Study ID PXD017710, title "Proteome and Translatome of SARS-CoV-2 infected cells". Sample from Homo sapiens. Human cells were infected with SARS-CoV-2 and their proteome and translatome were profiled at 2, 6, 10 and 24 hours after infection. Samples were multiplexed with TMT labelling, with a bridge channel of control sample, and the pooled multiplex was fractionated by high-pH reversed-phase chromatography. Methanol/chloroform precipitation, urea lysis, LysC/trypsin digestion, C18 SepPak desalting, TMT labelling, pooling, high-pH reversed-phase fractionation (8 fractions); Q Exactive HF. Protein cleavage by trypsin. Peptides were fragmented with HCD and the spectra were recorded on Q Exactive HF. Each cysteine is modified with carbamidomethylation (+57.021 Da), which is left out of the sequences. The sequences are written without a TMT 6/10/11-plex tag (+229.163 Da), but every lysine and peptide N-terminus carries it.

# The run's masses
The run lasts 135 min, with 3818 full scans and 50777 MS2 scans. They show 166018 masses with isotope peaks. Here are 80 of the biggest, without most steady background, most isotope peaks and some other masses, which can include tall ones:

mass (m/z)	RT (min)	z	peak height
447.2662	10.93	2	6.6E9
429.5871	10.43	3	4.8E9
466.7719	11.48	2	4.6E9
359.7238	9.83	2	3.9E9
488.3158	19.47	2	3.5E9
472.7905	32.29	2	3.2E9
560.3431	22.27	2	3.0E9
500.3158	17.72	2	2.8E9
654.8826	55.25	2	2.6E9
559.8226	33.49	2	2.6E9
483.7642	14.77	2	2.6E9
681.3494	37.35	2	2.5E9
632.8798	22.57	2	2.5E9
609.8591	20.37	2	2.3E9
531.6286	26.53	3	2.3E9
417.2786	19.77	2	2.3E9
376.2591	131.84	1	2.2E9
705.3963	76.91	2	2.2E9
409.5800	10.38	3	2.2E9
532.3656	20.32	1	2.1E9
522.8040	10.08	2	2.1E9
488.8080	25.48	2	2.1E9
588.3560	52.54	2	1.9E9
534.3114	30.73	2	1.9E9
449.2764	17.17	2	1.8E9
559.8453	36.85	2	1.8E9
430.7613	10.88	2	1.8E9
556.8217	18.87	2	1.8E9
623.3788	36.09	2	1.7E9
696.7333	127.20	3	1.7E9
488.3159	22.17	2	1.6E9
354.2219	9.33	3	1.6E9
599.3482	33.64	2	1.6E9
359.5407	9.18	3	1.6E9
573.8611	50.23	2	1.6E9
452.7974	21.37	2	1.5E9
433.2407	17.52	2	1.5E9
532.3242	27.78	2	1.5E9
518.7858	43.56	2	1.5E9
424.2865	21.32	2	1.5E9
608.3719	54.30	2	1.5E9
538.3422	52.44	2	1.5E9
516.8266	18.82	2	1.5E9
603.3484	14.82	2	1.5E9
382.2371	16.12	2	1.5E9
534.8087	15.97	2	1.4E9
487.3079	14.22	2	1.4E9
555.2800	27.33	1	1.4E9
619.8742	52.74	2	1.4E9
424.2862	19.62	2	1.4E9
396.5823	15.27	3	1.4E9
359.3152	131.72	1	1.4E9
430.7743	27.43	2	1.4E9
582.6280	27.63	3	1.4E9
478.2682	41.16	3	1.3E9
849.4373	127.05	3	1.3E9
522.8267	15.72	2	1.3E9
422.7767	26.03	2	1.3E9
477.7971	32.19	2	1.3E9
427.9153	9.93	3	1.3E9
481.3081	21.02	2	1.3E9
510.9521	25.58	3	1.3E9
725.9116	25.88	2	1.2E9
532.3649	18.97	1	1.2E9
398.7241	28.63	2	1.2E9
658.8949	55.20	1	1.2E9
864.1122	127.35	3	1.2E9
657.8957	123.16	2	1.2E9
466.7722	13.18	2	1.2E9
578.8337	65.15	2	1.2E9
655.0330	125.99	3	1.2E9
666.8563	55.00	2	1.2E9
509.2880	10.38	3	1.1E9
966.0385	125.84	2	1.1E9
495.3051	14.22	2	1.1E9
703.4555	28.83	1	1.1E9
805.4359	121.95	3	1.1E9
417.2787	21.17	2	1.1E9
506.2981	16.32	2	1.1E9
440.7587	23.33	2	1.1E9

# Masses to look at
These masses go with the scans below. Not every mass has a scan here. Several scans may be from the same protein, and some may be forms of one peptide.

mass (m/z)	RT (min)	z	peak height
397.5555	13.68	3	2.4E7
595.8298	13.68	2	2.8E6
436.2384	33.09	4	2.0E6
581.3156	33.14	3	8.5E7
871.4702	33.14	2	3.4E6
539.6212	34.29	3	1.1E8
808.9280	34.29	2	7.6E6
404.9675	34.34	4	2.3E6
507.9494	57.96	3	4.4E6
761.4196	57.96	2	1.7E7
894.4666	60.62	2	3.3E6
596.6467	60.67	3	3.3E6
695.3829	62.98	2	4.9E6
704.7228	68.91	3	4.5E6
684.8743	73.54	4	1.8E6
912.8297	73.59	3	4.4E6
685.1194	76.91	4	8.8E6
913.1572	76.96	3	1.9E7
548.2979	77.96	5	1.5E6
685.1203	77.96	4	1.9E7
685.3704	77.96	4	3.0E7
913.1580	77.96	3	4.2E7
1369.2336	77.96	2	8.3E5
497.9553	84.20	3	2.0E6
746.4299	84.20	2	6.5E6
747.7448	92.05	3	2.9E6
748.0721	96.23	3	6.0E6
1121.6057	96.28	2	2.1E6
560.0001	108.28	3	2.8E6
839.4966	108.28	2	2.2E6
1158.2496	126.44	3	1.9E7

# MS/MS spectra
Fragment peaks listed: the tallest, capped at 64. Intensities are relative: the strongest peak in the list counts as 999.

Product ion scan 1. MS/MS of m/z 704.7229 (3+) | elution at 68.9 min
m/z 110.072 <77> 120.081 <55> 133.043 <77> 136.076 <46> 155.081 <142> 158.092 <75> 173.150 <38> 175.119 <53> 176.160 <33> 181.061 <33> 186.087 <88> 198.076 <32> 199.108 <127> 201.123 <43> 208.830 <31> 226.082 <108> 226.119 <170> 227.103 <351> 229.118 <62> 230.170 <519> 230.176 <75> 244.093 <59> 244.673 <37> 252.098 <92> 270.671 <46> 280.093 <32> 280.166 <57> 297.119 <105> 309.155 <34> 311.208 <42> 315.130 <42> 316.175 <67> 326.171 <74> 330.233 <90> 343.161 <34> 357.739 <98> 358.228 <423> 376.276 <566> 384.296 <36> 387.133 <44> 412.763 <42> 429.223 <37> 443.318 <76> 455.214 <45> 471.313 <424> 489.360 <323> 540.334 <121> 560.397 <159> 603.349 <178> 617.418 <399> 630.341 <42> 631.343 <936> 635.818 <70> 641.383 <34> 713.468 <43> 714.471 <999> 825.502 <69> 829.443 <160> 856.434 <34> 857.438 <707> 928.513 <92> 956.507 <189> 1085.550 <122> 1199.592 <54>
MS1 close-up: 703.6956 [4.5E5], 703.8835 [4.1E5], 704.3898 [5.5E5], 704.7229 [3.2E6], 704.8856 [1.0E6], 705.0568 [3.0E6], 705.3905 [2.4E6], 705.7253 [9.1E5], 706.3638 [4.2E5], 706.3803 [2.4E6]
Possible identities:
  QICPEVENAQPGALK (confidence 99%)
Source protein: Medium-chain acyl-CoA ligase ACSF2, mitochondrial (ACSF2, Q96CM8)
Marked peaks: 133.04 [immonium C(cam)] | 155.08 [PG internal] | 158.09 [NA-CO internal] | 186.09 [NA internal] | 199.11 [PE-CO internal] | 201.12 [EV-CO internal] | 226.08 [EN-H2O internal] | 226.12 [QP internal] | 227.10 [PE internal] | 229.12 [EV internal] | 230.17 [whole tag] | 244.09 [EN internal] | 297.12 [ENA-H2O internal] | 315.13 [ENA internal] | 326.17 [PEV internal] | 330.23 [a1] | 343.16 [VEN internal] | 357.74 [y5(2+)] | 358.23 [b1] | 376.28 [y1] | 387.13 [CPE internal] | 443.32 [a2] | 455.21 [PEVE internal] | 471.31 [b2] | 489.36 [y2] | 560.40 [y3] | 603.35 [a3] | 617.42 [y4] | 631.34 [b3] | 714.47 [y5] | 825.50 [y6-NH3] | 829.44 [a5] | 857.44 [b5] | 928.51 [a6] | 956.51 [b6] | 1085.55 [b7] | 1199.59 [b8]

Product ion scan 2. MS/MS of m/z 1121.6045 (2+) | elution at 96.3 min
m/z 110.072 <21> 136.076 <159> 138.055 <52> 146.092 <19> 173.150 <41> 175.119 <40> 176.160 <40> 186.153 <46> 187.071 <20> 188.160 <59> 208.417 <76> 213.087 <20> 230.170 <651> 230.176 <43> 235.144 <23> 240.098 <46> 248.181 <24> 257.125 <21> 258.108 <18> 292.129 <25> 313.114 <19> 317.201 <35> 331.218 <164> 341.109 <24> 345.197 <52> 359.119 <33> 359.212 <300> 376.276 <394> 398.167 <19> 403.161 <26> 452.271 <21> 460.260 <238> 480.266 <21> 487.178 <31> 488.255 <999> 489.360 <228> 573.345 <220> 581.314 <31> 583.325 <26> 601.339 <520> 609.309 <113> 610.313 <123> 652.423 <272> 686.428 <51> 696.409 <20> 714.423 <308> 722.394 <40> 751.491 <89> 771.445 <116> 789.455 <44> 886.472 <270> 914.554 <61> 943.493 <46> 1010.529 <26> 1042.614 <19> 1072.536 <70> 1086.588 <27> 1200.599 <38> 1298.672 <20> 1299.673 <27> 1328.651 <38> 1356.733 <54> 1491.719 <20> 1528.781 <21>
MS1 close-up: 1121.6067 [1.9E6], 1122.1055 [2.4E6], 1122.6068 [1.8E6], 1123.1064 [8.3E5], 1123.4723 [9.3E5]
Possible identities:
  EEIIGN[Deamidated]GEQQYVYLK (confidence 99%)
Source protein: Endoribonuclease LACTB2 (LACTB2, Q53H82)
Marked peaks: 136.08 [immonium Y] | 187.07 [GE internal] | 230.17 [whole tag] | 240.10 [EQ-H2O internal] | 257.13 [QQ internal] | 258.11 [EQ internal] | 292.13 [QY internal] | 331.22 [a1] | 359.12 [GN[Deamidated]GE internal] | 359.21 [b1] | 376.28 [y1] | 460.26 [a2] | 488.26 [b2] | 489.36 [y2] | 573.35 [a3] | 583.33 [b3-H2O] | 601.34 [b3] | 652.42 [y3] | 686.43 [a4] | 696.41 [b4-H2O] | 714.42 [b4] | 751.49 [y4] | 771.45 [b5] | 886.47 [b6] | 914.55 [y5] | 943.49 [b7] | 1042.61 [y6] | 1072.54 [b8] | 1200.60 [b9] | 1328.65 [b10] | 1356.73 [y9] | 1491.72 [b11] | 1528.78 [y11]

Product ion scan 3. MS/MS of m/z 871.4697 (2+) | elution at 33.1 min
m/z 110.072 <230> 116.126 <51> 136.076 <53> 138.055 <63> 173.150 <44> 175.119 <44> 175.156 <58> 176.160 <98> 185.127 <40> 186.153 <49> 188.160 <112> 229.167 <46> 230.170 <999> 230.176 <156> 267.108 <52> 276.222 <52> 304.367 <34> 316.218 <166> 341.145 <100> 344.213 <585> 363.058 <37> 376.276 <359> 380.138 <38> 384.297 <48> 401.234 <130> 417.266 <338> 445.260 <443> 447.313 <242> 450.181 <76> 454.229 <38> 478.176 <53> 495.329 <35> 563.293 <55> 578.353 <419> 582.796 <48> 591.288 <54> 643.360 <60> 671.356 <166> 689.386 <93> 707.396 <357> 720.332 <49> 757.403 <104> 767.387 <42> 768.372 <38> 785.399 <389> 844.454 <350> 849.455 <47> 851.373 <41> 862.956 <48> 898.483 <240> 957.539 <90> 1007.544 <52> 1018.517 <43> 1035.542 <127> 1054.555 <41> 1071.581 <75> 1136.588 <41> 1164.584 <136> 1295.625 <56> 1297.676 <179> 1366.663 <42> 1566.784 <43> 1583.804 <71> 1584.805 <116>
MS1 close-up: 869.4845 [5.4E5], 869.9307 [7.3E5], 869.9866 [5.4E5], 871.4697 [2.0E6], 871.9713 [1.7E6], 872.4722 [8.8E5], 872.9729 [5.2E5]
Possible identities:
  NTPENLHEMAK (confidence 99%)
Source protein: Endoribonuclease LACTB2 (LACTB2, Q53H82)
Marked peaks: 110.07 [immonium H] | 230.17 [whole tag] | 267.11 [HE internal] | 316.22 [a1] | 341.15 [PEN internal] | 344.21 [b1] | 376.28 [y1] | 417.27 [a2] | 445.26 [b2] | 447.31 [y2] | 454.23 [PENL internal] | 578.35 [y3] | 582.80 [b8(2+)] | 591.29 [PENLH internal] | 643.36 [a4] | 671.36 [b4] | 689.39 [y4-H2O] | 707.40 [y4] | 720.33 [PENLHE internal] | 757.40 [a5] | 767.39 [b5-H2O] | 768.37 [b5-NH3] | 785.40 [b5] | 844.45 [y5] | 862.96 [prec-NH3(2+)] | 898.48 [b6] | 957.54 [y6] | 1007.54 [a7] | 1018.52 [b7-NH3] | 1035.54 [b7] | 1054.56 [y7-NH3] | 1071.58 [y7] | 1136.59 [a8] | 1164.58 [b8] | 1295.63 [b9] | 1297.68 [y9] | 1366.66 [b10]

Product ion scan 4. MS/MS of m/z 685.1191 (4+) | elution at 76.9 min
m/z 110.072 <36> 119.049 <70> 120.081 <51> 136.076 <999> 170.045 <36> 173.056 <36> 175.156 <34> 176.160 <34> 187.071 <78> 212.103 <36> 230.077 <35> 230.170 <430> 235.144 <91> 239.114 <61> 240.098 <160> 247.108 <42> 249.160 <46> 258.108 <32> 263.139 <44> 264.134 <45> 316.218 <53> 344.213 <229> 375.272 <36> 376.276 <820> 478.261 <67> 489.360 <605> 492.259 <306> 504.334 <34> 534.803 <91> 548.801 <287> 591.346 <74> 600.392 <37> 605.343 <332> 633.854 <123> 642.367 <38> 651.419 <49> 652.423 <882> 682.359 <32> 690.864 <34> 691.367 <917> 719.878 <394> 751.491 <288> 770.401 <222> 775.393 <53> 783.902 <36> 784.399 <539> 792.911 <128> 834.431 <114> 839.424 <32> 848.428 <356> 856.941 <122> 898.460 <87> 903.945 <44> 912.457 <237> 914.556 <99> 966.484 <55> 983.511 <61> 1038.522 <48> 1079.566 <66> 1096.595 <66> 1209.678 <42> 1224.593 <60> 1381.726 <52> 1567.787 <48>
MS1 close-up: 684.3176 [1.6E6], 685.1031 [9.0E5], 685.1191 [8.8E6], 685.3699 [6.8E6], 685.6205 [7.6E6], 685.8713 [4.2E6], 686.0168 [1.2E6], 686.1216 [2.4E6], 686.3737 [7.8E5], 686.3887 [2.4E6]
Relative to scan 2, the neutral mass is about 495.25 Da heavier. The peaks in common include that scan's y1, y2, y3, y4 and y5. Shifted by that mass: that scan's b2 to 983.51 (b6 here), b3 to 1096.60 (b7 here), b4 to 1209.68 (b8 here), b6 to 1381.73 (b10 here), b8 to 1567.79 (b12 here).
Possible identities:
  NPQREEIIGN[Deamidated]GEQQYVYLK (confidence 99%)
Source protein: Endoribonuclease LACTB2 (LACTB2, Q53H82)
Marked peaks: 136.08 [immonium Y] | 173.06 [GN[Deamidated] internal] | 187.07 [GE internal] | 230.08 [GN[Deamidated]G internal] | 230.17 [whole tag] | 235.14 [YV-CO internal] | 240.10 [EQ-H2O internal] | 258.11 [EQ internal] | 263.14 [YV internal] | 316.22 [a1] | 344.21 [b1] | 376.28 [y1] | 489.36 [y2] | 492.26 [b6(2+)] | 548.80 [b7(2+)] | 605.34 [b8(2+)] | 633.85 [b9(2+)] | 652.42 [y3] | 682.36 [b10-H2O(2+)] | 691.37 [b10(2+)] | 719.88 [b11(2+)] | 751.49 [y4] | 775.39 [b12-H2O(2+)] | 784.40 [b12(2+)] | 839.42 [b13-H2O(2+)] | 848.43 [b13(2+)] | 903.95 [b14-NH3(2+)] | 912.46 [b14(2+)] | 914.56 [y5] | 966.48 [b6-NH3] | 983.51 [b6] | 1079.57 [b7-NH3] | 1096.60 [b7] | 1209.68 [b8] | 1381.73 [b10] | 1567.79 [b12]

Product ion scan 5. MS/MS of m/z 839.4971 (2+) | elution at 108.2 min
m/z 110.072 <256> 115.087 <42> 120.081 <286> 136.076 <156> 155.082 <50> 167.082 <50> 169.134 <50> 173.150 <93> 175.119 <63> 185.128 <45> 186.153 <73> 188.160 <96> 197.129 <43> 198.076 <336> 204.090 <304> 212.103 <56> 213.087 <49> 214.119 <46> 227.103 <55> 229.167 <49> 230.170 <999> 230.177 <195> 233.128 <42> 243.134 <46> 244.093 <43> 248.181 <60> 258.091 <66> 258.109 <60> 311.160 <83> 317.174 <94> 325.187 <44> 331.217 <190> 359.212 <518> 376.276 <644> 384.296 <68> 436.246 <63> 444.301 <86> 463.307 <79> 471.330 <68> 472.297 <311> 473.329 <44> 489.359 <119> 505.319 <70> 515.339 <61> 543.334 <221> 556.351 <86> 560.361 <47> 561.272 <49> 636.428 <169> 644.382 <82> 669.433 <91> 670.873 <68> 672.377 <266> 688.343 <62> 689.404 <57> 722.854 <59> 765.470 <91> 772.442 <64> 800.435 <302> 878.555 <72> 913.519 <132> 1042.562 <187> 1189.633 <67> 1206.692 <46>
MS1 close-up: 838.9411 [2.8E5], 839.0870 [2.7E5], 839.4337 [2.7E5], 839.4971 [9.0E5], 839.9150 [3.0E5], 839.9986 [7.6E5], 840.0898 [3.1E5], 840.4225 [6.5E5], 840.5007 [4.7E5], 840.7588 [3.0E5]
Possible identities:
  ELAEQLEFIK (confidence 99%)
Source protein: Laminin subunit beta-1 (LAMB1, P07942)
Marked peaks: 120.08 [immonium F] | 185.13 [LA internal] | 230.17 [whole tag] | 243.13 [LE internal] | 258.11 [EQ internal] | 331.22 [a1] | 359.21 [b1] | 376.28 [y1] | 444.30 [a2] | 472.30 [b2] | 489.36 [y2] | 515.34 [a3] | 543.33 [b3] | 636.43 [y3] | 644.38 [a4] | 672.38 [b4] | 765.47 [y4] | 772.44 [a5] | 800.44 [b5] | 878.56 [y5] | 913.52 [b6] | 1042.56 [b7] | 1189.63 [b8] | 1206.69 [y8]

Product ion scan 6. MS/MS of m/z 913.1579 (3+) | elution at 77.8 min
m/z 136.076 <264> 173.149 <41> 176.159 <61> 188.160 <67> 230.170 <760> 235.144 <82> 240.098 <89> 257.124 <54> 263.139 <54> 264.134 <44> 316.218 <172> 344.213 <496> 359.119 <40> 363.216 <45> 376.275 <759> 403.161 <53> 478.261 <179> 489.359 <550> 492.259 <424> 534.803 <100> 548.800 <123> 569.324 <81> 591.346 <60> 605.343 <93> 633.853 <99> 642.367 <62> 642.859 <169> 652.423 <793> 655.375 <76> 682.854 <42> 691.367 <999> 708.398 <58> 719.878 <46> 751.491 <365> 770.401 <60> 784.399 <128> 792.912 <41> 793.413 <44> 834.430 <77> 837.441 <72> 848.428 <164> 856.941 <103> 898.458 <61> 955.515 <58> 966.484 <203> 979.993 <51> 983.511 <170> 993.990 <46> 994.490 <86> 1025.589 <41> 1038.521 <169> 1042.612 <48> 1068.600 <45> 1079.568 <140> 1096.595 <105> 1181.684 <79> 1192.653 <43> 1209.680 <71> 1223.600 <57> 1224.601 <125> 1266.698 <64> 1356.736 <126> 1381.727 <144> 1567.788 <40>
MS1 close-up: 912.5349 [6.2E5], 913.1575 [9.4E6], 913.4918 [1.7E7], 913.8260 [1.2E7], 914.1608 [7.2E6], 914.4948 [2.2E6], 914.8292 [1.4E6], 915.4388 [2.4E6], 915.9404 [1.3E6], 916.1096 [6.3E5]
The same neutral mass as scan 4, in a different charge state. Shared peaks include that scan's b11(2+), b12, b12(2+), b13(2+), y1, y2, y3 and y4.
Possible identities:
  NPQREEIIGN[Deamidated]GEQQYVYLK (confidence 99%)
Source protein: Endoribonuclease LACTB2 (LACTB2, Q53H82)
Marked peaks: 136.08 [immonium Y] | 230.17 [whole tag] | 235.14 [YV-CO internal] | 257.12 [QQ internal] | 263.14 [YV internal] | 316.22 [a1] | 344.21 [b1] | 359.12 [GN[Deamidated]GE internal] | 363.22 [b4(2+)] | 376.28 [y1] | 489.36 [y2] | 492.26 [b6(2+)] | 548.80 [b7(2+)] | 569.32 [b3] | 605.34 [b8(2+)] | 633.85 [b9(2+)] | 652.42 [y3] | 682.85 [b10-NH3(2+)] | 691.37 [b10(2+)] | 708.40 [b4-NH3] | 719.88 [b11(2+)] | 751.49 [y4] | 784.40 [b12(2+)] | 837.44 [b5-NH3] | 848.43 [b13(2+)] | 955.52 [a6] | 966.48 [b6-NH3] | 983.51 [b6] | 993.99 [b15(2+)] | 994.49 [b15(2+) 13C] | 1025.59 [y6-NH3] | 1042.61 [y6] | 1068.60 [a7] | 1079.57 [b7-NH3] | 1096.60 [b7] | 1181.68 [a8] | 1192.65 [b8-NH3] | 1209.68 [b8] | 1266.70 [b9] | 1356.74 [y9] | 1381.73 [b10] | 1567.79 [b12]

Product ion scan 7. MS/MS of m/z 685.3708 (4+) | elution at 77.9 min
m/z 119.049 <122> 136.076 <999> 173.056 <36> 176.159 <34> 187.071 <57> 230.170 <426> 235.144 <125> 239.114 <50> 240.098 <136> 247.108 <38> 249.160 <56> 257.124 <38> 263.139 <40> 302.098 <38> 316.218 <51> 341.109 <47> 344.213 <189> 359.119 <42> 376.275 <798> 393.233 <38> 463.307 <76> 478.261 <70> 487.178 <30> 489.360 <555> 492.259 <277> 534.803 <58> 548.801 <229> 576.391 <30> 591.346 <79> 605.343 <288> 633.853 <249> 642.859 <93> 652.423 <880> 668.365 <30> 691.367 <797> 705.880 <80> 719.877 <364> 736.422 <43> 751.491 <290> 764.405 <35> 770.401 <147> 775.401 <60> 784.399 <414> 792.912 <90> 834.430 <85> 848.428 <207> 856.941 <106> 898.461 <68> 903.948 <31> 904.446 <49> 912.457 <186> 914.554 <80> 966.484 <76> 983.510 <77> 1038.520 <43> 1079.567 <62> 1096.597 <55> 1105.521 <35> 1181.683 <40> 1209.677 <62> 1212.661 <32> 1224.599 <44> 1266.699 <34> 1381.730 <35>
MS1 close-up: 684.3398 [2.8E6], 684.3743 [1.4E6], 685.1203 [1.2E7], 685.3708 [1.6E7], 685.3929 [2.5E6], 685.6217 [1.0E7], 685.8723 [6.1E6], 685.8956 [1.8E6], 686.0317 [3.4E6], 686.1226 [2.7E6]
Possible identities:
  NPQREEIIGN[Deamidated]GEQQYVYLK selected as M+1 (confidence 90%)
Source protein: Endoribonuclease LACTB2 (LACTB2, Q53H82)
Marked peaks: 136.08 [immonium Y] | 173.06 [GN[Deamidated] internal] | 187.07 [GE internal] | 230.17 [whole tag] | 235.14 [YV-CO internal] | 257.12 [QQ internal] | 263.14 [YV internal] | 302.10 [N[Deamidated]GE internal] | 316.22 [a1] | 344.21 [b1] | 359.12 [GN[Deamidated]GE internal] | 376.28 [y1] | 489.36 [y2] | 492.26 [b6(2+)] | 548.80 [b7(2+)] | 605.34 [b8(2+)] | 633.85 [b9(2+)] | 652.42 [y3] | 691.37 [b10(2+)] | 719.88 [b11(2+)] | 751.49 [y4] | 775.40 [b12-H2O(2+)] | 784.40 [b12(2+)] | 848.43 [b13(2+)] | 903.95 [b14-NH3(2+)] | 904.45 [b14-NH3(2+) 13C] | 912.46 [b14(2+)] | 914.55 [y5] | 966.48 [b6-NH3] | 983.51 [b6] | 1079.57 [b7-NH3] | 1096.60 [b7] | 1181.68 [a8] | 1209.68 [b8] | 1266.70 [b9] | 1381.73 [b10]

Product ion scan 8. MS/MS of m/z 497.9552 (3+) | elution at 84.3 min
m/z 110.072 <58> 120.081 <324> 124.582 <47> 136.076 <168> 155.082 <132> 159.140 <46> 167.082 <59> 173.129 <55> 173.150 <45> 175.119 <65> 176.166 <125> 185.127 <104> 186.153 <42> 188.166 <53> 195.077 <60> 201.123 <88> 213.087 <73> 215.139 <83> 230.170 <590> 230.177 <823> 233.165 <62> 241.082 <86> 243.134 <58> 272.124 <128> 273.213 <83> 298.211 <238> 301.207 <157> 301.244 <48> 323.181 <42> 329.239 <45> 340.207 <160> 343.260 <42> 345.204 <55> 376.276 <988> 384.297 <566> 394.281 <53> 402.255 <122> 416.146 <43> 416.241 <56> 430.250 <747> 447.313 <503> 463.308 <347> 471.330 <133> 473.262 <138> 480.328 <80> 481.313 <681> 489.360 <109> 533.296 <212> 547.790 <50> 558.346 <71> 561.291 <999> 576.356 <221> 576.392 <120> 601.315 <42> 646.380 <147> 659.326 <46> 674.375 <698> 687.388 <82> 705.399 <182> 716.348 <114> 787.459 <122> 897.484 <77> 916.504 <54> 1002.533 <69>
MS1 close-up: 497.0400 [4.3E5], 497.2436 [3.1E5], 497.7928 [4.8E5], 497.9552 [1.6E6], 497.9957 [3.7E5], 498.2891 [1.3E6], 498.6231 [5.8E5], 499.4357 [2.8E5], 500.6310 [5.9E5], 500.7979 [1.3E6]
Possible identities:
  AEMLLEEAK (confidence 99%)
Source protein: Laminin subunit beta-1 (LAMB1, P07942)
Marked peaks: 215.14 [LE-CO internal] | 230.17 [whole tag] | 243.13 [LE internal] | 273.21 [a1] | 301.21 [b1] | 376.28 [y1] | 402.26 [a2] | 430.25 [b2] | 447.31 [y2] | 533.30 [a3] | 558.35 [y3-H2O] | 561.29 [b3] | 576.36 [y3] | 646.38 [a4] | 674.38 [b4] | 687.39 [y4-H2O] | 705.40 [y4] | 787.46 [b5] | 916.50 [b6]

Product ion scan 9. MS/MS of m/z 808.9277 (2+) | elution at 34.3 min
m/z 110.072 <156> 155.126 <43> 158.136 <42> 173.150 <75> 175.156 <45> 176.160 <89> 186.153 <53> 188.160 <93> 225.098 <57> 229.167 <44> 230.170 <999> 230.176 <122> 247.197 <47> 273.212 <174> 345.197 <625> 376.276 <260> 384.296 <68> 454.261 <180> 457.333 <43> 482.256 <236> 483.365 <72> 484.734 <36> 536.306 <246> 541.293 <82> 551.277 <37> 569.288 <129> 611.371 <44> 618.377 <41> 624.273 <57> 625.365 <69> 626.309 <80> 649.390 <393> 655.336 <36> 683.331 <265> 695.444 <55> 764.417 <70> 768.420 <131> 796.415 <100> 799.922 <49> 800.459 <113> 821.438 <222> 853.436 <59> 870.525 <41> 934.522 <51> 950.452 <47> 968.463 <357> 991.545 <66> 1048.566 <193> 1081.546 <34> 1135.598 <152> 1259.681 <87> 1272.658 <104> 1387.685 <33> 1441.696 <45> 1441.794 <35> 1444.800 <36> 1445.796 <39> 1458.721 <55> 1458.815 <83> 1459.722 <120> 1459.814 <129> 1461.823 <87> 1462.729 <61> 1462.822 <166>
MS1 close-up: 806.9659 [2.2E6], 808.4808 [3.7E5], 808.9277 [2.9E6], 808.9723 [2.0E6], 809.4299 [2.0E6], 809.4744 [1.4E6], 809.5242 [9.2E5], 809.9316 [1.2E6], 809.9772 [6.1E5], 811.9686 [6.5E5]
Possible identities:
  DHSGGIGDICK (confidence 99%)
Source protein: Endoribonuclease LACTB2 (LACTB2, Q53H82)
Marked peaks: 110.07 [immonium H] | 225.10 [HS internal] | 230.17 [whole tag] | 345.20 [b1] | 376.28 [y1] | 454.26 [a2] | 482.26 [b2] | 484.73 [b8(2+)] | 536.31 [y2] | 541.29 [a3] | 551.28 [b3-H2O] | 569.29 [b3] | 626.31 [b4] | 649.39 [y3] | 655.34 [a5] | 683.33 [b5] | 764.42 [y4] | 768.42 [a6] | 796.42 [b6] | 799.92 [prec-H2O(2+)] | 821.44 [y5] | 853.44 [b7] | 934.52 [y6] | 950.45 [b8-H2O] | 968.46 [b8] | 991.55 [y7] | 1048.57 [y8] | 1081.55 [b9] | 1135.60 [y9] | 1272.66 [y10]

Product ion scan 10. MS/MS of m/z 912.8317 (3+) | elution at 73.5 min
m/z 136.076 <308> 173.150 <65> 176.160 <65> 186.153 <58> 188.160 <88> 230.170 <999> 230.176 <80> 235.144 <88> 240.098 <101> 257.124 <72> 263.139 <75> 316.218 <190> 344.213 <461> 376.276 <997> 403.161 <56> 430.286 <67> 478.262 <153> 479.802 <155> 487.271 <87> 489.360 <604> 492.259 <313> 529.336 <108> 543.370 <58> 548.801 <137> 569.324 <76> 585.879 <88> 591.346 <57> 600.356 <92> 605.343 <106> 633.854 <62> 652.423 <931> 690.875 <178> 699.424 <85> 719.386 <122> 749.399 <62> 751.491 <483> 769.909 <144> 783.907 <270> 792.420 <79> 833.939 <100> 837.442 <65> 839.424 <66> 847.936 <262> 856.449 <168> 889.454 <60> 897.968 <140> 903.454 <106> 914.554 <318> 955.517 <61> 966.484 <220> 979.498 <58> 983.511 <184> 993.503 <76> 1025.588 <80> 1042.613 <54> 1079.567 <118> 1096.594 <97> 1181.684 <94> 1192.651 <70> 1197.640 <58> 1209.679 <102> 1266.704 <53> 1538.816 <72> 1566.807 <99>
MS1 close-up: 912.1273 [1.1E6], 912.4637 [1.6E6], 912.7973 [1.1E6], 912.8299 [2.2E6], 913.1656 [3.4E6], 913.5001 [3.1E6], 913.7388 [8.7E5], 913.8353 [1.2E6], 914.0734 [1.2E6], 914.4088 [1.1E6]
Relative to scan 4, this peptide measures about 0.97 Da lighter. The peaks in common include scan 4's b8, b8(2+), b9(2+), y1, y2, y3, y4 and y5. Shifted by that mass, divided by the ion's charge: scan 4's b10(2+) to 690.88, b11(2+) to 719.39, b12 to 1566.81, b12(2+) to 783.91, b13(2+) to 847.94.
Possible identities:
  NPQREEIIGNGEQQYVYLK (confidence 99%)
Source protein: Endoribonuclease LACTB2 (LACTB2, Q53H82)
Marked peaks: 136.08 [immonium Y] | 230.17 [whole tag] | 235.14 [YV-CO internal] | 257.12 [QQ internal] | 263.14 [YV internal] | 316.22 [a1] | 344.21 [b1] | 376.28 [y1] | 489.36 [y2] | 492.26 [b6(2+)] | 548.80 [b7(2+)] | 569.32 [b3] | 605.34 [b8(2+)] | 633.85 [b9(2+)] | 652.42 [y3] | 690.88 [b10(2+)] | 719.39 [b11(2+)] | 751.49 [y4] | 783.91 [b12(2+)] | 837.44 [b5-NH3] | 839.42 [b13-NH3(2+)] | 847.94 [b13(2+)] | 903.45 [b14-NH3(2+)] | 914.55 [y5] | 955.52 [a6] | 966.48 [b6-NH3] | 983.51 [b6] | 993.50 [b15(2+)] | 1025.59 [y6-NH3] | 1042.61 [y6] | 1079.57 [b7-NH3] | 1096.59 [b7] | 1181.68 [a8] | 1192.65 [b8-NH3] | 1209.68 [b8] | 1266.70 [b9] | 1538.82 [a12] | 1566.81 [b12]

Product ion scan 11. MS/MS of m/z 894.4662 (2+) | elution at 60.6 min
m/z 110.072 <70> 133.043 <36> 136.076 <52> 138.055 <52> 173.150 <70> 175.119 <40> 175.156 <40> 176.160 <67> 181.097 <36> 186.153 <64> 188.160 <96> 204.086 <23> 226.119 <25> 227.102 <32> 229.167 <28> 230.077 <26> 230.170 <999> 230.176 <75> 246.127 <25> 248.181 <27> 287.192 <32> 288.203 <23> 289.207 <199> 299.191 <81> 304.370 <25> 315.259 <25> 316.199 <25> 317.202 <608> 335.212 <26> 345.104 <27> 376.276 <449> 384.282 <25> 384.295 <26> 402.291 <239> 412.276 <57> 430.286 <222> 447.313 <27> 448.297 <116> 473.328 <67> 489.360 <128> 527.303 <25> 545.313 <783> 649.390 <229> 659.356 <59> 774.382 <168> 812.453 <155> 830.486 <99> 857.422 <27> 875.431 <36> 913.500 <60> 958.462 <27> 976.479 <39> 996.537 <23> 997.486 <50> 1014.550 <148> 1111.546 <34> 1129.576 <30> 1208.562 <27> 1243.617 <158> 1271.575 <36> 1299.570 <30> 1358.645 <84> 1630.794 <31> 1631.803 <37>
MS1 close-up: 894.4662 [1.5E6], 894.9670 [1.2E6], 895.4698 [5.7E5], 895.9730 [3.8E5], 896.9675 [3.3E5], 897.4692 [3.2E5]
Possible identities:
  SIN[Deamidated]NDTTYCIK (confidence 99%)
Source protein: Endoribonuclease LACTB2 (LACTB2, Q53H82)
Marked peaks: 133.04 [immonium C(cam)] | 136.08 [immonium Y] | 230.08 [N[Deamidated]N internal] | 230.17 [whole tag] | 289.21 [a1] | 317.20 [b1] | 345.10 [N[Deamidated]ND internal] | 376.28 [y1] | 402.29 [a2] | 412.28 [b2-H2O] | 430.29 [b2] | 489.36 [y2] | 527.30 [b3-H2O] | 545.31 [b3] | 649.39 [y3] | 659.36 [b4] | 774.38 [b5] | 812.45 [y4] | 857.42 [b6-H2O] | 875.43 [b6] | 913.50 [y5] | 958.46 [b7-H2O] | 976.48 [b7] | 996.54 [y6-H2O] | 1014.55 [y6] | 1129.58 [y7] | 1243.62 [y8] | 1271.58 [a9] | 1299.57 [b9] | 1358.65 [y9]

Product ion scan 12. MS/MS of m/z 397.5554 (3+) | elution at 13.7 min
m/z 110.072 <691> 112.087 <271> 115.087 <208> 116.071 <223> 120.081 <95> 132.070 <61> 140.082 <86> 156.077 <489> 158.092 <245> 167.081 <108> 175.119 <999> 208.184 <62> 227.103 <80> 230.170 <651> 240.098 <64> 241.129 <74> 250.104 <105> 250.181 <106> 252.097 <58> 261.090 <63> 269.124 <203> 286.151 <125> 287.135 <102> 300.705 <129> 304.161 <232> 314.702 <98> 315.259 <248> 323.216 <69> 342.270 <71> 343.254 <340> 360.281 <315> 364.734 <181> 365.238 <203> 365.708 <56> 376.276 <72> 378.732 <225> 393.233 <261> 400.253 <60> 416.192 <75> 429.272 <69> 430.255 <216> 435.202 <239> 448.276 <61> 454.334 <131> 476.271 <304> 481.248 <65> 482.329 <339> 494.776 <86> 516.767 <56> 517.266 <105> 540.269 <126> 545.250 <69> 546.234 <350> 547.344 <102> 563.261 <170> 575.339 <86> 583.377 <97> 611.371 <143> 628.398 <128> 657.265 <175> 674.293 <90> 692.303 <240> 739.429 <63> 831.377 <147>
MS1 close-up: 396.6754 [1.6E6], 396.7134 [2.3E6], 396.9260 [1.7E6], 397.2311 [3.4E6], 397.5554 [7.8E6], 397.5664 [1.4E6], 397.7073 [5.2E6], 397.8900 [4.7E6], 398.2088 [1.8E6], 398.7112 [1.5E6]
Possible identities:
  LREQMER (confidence 99%)
Source protein: Medium-chain acyl-CoA ligase ACSF2, mitochondrial (ACSF2, Q96CM8)
Marked peaks: 112.09 [immonium R-NH3] | 158.09 [y1-NH3] | 175.12 [y1] | 230.17 [whole tag] | 250.18 [b2(2+)] | 261.09 [ME internal] | 286.15 [y2-H2O] | 287.14 [y2-NH3] | 304.16 [y2] | 314.70 [b3(2+)] | 315.26 [a1] | 343.25 [b1] | 378.73 [b4(2+)] | 416.19 [y6-NH3(2+)] | 435.20 [y3] | 482.33 [b2-NH3] | 545.25 [y4-H2O] | 546.23 [y4-NH3] | 563.26 [y4] | 611.37 [b3-NH3] | 628.40 [b3] | 674.29 [y5-H2O] | 692.30 [y5] | 739.43 [b4-NH3] | 831.38 [y6-NH3]

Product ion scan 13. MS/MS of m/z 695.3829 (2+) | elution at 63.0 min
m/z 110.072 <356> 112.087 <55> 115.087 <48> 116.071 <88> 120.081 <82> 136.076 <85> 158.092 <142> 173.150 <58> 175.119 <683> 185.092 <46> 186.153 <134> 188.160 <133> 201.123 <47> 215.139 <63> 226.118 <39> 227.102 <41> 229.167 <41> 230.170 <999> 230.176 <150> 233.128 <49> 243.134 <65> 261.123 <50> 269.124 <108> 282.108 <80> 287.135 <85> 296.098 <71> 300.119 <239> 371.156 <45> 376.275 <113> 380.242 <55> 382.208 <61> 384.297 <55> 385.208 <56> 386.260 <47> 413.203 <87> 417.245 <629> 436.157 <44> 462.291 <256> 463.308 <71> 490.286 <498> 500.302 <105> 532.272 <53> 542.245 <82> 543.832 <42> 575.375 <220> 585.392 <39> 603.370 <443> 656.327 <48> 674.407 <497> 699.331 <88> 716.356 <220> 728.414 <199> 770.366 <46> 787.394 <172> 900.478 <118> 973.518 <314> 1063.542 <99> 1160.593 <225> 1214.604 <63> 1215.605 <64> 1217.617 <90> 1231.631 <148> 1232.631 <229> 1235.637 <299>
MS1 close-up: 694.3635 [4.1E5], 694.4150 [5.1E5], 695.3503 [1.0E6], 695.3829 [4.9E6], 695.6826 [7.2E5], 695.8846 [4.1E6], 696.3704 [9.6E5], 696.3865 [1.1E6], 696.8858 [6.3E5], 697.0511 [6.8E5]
Possible identities:
  PYIAPSDLER (confidence 99%)
Source protein: Atlastin-2 (ATL2, Q8NHH9)
Marked peaks: 112.09 [immonium R-NH3] | 136.08 [immonium Y] | 158.09 [y1-NH3] | 175.12 [y1] | 185.09 [PS internal] | 215.14 [LE-CO internal] | 230.17 [whole tag] | 243.13 [LE internal] | 282.11 [PSD-H2O internal] | 287.14 [y2-NH3] | 300.12 [PSD internal] | 371.16 [APSD internal] | 413.20 [PSDL internal] | 417.25 [y3] | 462.29 [a2] | 490.29 [b2] | 532.27 [y4] | 542.25 [PSDLE internal] | 575.38 [a3] | 603.37 [b3] | 674.41 [b4] | 699.33 [y6-NH3] | 716.36 [y6] | 770.37 [y7-NH3] | 787.39 [y7] | 900.48 [y8] | 973.52 [b7] | 1063.54 [y9]

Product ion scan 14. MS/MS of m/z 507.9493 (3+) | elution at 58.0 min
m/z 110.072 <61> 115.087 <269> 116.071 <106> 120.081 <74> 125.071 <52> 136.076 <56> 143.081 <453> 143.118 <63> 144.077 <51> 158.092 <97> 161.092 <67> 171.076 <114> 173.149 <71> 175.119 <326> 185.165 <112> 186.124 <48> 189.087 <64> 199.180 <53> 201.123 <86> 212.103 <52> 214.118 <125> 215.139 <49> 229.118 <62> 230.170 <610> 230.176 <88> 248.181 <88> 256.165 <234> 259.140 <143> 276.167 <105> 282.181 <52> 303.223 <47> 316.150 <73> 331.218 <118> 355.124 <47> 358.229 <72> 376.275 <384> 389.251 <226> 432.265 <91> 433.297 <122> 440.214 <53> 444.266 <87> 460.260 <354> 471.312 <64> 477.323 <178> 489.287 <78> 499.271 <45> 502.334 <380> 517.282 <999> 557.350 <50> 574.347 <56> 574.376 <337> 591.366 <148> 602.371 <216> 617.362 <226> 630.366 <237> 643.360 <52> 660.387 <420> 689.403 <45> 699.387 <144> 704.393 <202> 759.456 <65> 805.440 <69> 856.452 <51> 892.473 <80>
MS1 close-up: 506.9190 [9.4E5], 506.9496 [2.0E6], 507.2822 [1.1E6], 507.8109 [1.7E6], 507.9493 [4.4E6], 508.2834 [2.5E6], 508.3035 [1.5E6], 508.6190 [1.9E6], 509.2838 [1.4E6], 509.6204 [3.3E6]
Possible identities:
  TEGISTSDIITR (confidence 99%)
Source protein: Choline-phosphate cytidylyltransferase A (PCYT1A, P49585) (or a close relative)
Marked peaks: 158.09 [y1-NH3] | 161.09 [ST-CO internal] | 171.08 [ST-H2O internal] | 175.12 [y1] | 186.12 [y3-H2O(2+)] | 189.09 [ST internal] | 201.12 [IS internal] | 215.14 [IT internal] | 229.12 [DI internal] | 230.17 [whole tag] | 259.14 [y2-NH3] | 276.17 [y2] | 303.22 [a1] | 316.15 [SDI internal] | 331.22 [b1] | 389.25 [y3] | 432.27 [a2] | 460.26 [b2] | 489.29 [a3] | 499.27 [b3-H2O] | 502.33 [y4] | 517.28 [b3] | 602.37 [a4] | 617.36 [y5] | 630.37 [b4] | 699.39 [b5-H2O] | 704.39 [y6] | 805.44 [y7] | 892.47 [y8]

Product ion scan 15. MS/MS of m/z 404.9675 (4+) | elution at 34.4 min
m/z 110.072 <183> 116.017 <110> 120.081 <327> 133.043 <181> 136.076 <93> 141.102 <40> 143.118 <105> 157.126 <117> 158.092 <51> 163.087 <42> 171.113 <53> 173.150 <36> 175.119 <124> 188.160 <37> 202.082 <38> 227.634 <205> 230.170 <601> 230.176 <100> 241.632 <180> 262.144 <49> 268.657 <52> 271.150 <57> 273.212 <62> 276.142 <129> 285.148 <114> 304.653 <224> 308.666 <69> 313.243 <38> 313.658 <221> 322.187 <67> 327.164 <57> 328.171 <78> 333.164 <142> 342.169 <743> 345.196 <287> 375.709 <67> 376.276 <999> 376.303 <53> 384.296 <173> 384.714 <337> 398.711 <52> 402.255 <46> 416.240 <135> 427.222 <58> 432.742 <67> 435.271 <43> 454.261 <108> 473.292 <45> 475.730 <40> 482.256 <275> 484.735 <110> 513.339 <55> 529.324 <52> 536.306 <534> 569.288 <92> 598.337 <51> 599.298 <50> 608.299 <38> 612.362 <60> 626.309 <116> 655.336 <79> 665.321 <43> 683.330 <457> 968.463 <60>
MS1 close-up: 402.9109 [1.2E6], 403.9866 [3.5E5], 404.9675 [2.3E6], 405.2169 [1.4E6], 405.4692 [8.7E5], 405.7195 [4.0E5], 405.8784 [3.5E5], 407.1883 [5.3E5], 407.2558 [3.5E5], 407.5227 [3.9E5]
The same neutral mass as scan 9, in a different charge state and at about the same time. Recurring here: that scan's b2, b3, b4, b5, b8, b8(2+), y1 and y2.
Possible identities:
  DHSGGIGDICK (confidence 99%)
Source protein: Endoribonuclease LACTB2 (LACTB2, Q53H82)
Marked peaks: 110.07 [immonium H] | 133.04 [immonium C(cam)] | 143.12 [GI-CO internal] | 171.11 [GI internal] | 202.08 [SGG internal] | 230.17 [whole tag] | 241.63 [b2(2+)] | 268.66 [y2(2+)] | 276.14 [b3-H2O(2+)] | 285.15 [b3(2+)] | 304.65 [b4-H2O(2+)] | 313.66 [b4(2+)] | 333.16 [b5-H2O(2+)] | 342.17 [b5(2+)] | 345.20 [b1] | 376.28 [y1] | 398.71 [b6(2+)] | 427.22 [b7(2+)] | 454.26 [a2] | 475.73 [b8-H2O(2+)] | 482.26 [b2] | 484.74 [b8(2+)] | 536.31 [y2] | 569.29 [b3] | 608.30 [b4-H2O] | 626.31 [b4] | 655.34 [a5] | 665.32 [b5-H2O] | 683.33 [b5] | 968.46 [b8]

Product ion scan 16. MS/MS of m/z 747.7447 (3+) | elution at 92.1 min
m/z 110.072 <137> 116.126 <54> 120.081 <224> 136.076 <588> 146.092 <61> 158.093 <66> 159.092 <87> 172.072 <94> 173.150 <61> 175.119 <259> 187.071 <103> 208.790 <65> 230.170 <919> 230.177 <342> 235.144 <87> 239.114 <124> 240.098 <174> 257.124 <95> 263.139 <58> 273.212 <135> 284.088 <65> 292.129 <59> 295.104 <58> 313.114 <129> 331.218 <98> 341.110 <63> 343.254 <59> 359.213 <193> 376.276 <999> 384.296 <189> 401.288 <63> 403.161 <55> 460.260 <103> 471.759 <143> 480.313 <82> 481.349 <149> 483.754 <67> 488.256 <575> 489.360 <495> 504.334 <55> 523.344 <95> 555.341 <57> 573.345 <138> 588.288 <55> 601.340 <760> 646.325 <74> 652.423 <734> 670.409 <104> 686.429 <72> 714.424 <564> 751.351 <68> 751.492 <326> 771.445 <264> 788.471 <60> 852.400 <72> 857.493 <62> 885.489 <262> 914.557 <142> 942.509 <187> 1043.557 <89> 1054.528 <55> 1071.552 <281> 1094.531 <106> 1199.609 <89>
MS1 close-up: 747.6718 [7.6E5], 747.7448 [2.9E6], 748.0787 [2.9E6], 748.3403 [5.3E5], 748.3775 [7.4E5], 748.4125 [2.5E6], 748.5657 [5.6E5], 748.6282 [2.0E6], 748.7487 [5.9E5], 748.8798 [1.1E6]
Compared with scan 2, this peptide measures about 0.98 Da lighter. The peaks in common include that scan's b3, b4, b5, y1, y2, y3, y4 and y5. Moved by the same mass: that scan's b6 to 885.49, b7 to 942.51, b8 to 1071.55, b9 to 1199.61.
Possible identities:
  EEIIGNGEQQYVYLK (confidence 99%)
Source protein: Endoribonuclease LACTB2 (LACTB2, Q53H82)
Marked peaks: 136.08 [immonium Y] | 172.07 [GN internal] | 187.07 [GE internal] | 230.17 [whole tag] | 235.14 [YV-CO internal] | 257.12 [QQ internal] | 263.14 [YV internal] | 292.13 [QY internal] | 331.22 [a1] | 359.21 [b1] | 376.28 [y1] | 460.26 [a2] | 488.26 [b2] | 489.36 [y2] | 573.35 [a3] | 601.34 [b3] | 652.42 [y3] | 686.43 [a4] | 714.42 [b4] | 751.49 [y4] | 771.45 [b5] | 857.49 [a6] | 885.49 [b6] | 914.56 [y5] | 942.51 [b7] | 1043.56 [a8] | 1054.53 [b8-NH3] | 1071.55 [b8] | 1199.61 [b9]

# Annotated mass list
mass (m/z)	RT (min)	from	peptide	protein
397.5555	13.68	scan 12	LREQMER	ACSF2
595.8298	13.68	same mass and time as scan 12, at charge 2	LREQMER	ACSF2
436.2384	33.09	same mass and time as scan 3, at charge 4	NTPENLHEMAK	LACTB2
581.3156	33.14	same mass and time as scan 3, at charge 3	NTPENLHEMAK	LACTB2
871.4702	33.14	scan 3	NTPENLHEMAK	LACTB2
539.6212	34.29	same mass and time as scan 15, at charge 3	DHSGGIGDICK	LACTB2
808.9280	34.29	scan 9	DHSGGIGDICK	LACTB2
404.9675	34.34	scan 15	DHSGGIGDICK	LACTB2
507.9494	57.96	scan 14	TEGISTSDIITR	PCYT1A (or a close relative)
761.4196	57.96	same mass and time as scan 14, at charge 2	TEGISTSDIITR	PCYT1A (or a close relative)
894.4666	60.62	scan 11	SIN[Deamidated]NDTTYCIK	LACTB2
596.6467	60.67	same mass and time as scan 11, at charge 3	SIN[Deamidated]NDTTYCIK	LACTB2
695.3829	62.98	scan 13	PYIAPSDLER	ATL2
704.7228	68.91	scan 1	QICPEVENAQPGALK	ACSF2
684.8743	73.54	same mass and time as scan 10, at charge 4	NPQREEIIGNGEQQYVYLK	LACTB2
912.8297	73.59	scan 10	NPQREEIIGNGEQQYVYLK	LACTB2
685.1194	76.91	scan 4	NPQREEIIGN[Deamidated]GEQQYVYLK	LACTB2
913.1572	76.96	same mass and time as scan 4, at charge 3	NPQREEIIGN[Deamidated]GEQQYVYLK	LACTB2
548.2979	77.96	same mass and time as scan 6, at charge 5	NPQREEIIGN[Deamidated]GEQQYVYLK	LACTB2
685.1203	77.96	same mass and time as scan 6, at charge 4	NPQREEIIGN[Deamidated]GEQQYVYLK	LACTB2
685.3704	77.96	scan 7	NPQREEIIGN[Deamidated]GEQQYVYLK selected as M+1	LACTB2
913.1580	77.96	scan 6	NPQREEIIGN[Deamidated]GEQQYVYLK	LACTB2
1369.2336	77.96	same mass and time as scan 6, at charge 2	NPQREEIIGN[Deamidated]GEQQYVYLK	LACTB2
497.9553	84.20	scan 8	AEMLLEEAK	LAMB1
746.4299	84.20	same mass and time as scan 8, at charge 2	AEMLLEEAK	LAMB1
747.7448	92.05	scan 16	EEIIGNGEQQYVYLK	LACTB2
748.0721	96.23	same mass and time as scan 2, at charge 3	EEIIGN[Deamidated]GEQQYVYLK	LACTB2
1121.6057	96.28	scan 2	EEIIGN[Deamidated]GEQQYVYLK	LACTB2
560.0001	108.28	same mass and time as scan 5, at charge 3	ELAEQLEFIK	LAMB1
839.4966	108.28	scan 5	ELAEQLEFIK	LAMB1
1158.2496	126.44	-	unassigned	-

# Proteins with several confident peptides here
- Scans 1 and 12: 2 peptides of Medium-chain acyl-CoA ligase ACSF2, mitochondrial (ACSF2, Q96CM8). These scans cover residues 192-206 and 605-611 of its 615 residues.
- Scans 2, 3, 4, 6, 7, 9, 10, 11, 15 and 16: 5 peptides of Endoribonuclease LACTB2 (LACTB2, Q53H82). These scans cover residues 81-102, 107-125 and 248-258 of its 288 residues.
- Scans 5 and 8: 2 peptides of Laminin subunit beta-1 (LAMB1, P07942). These scans cover residues 1301-1310 and 1571-1579 of its 1786 residues.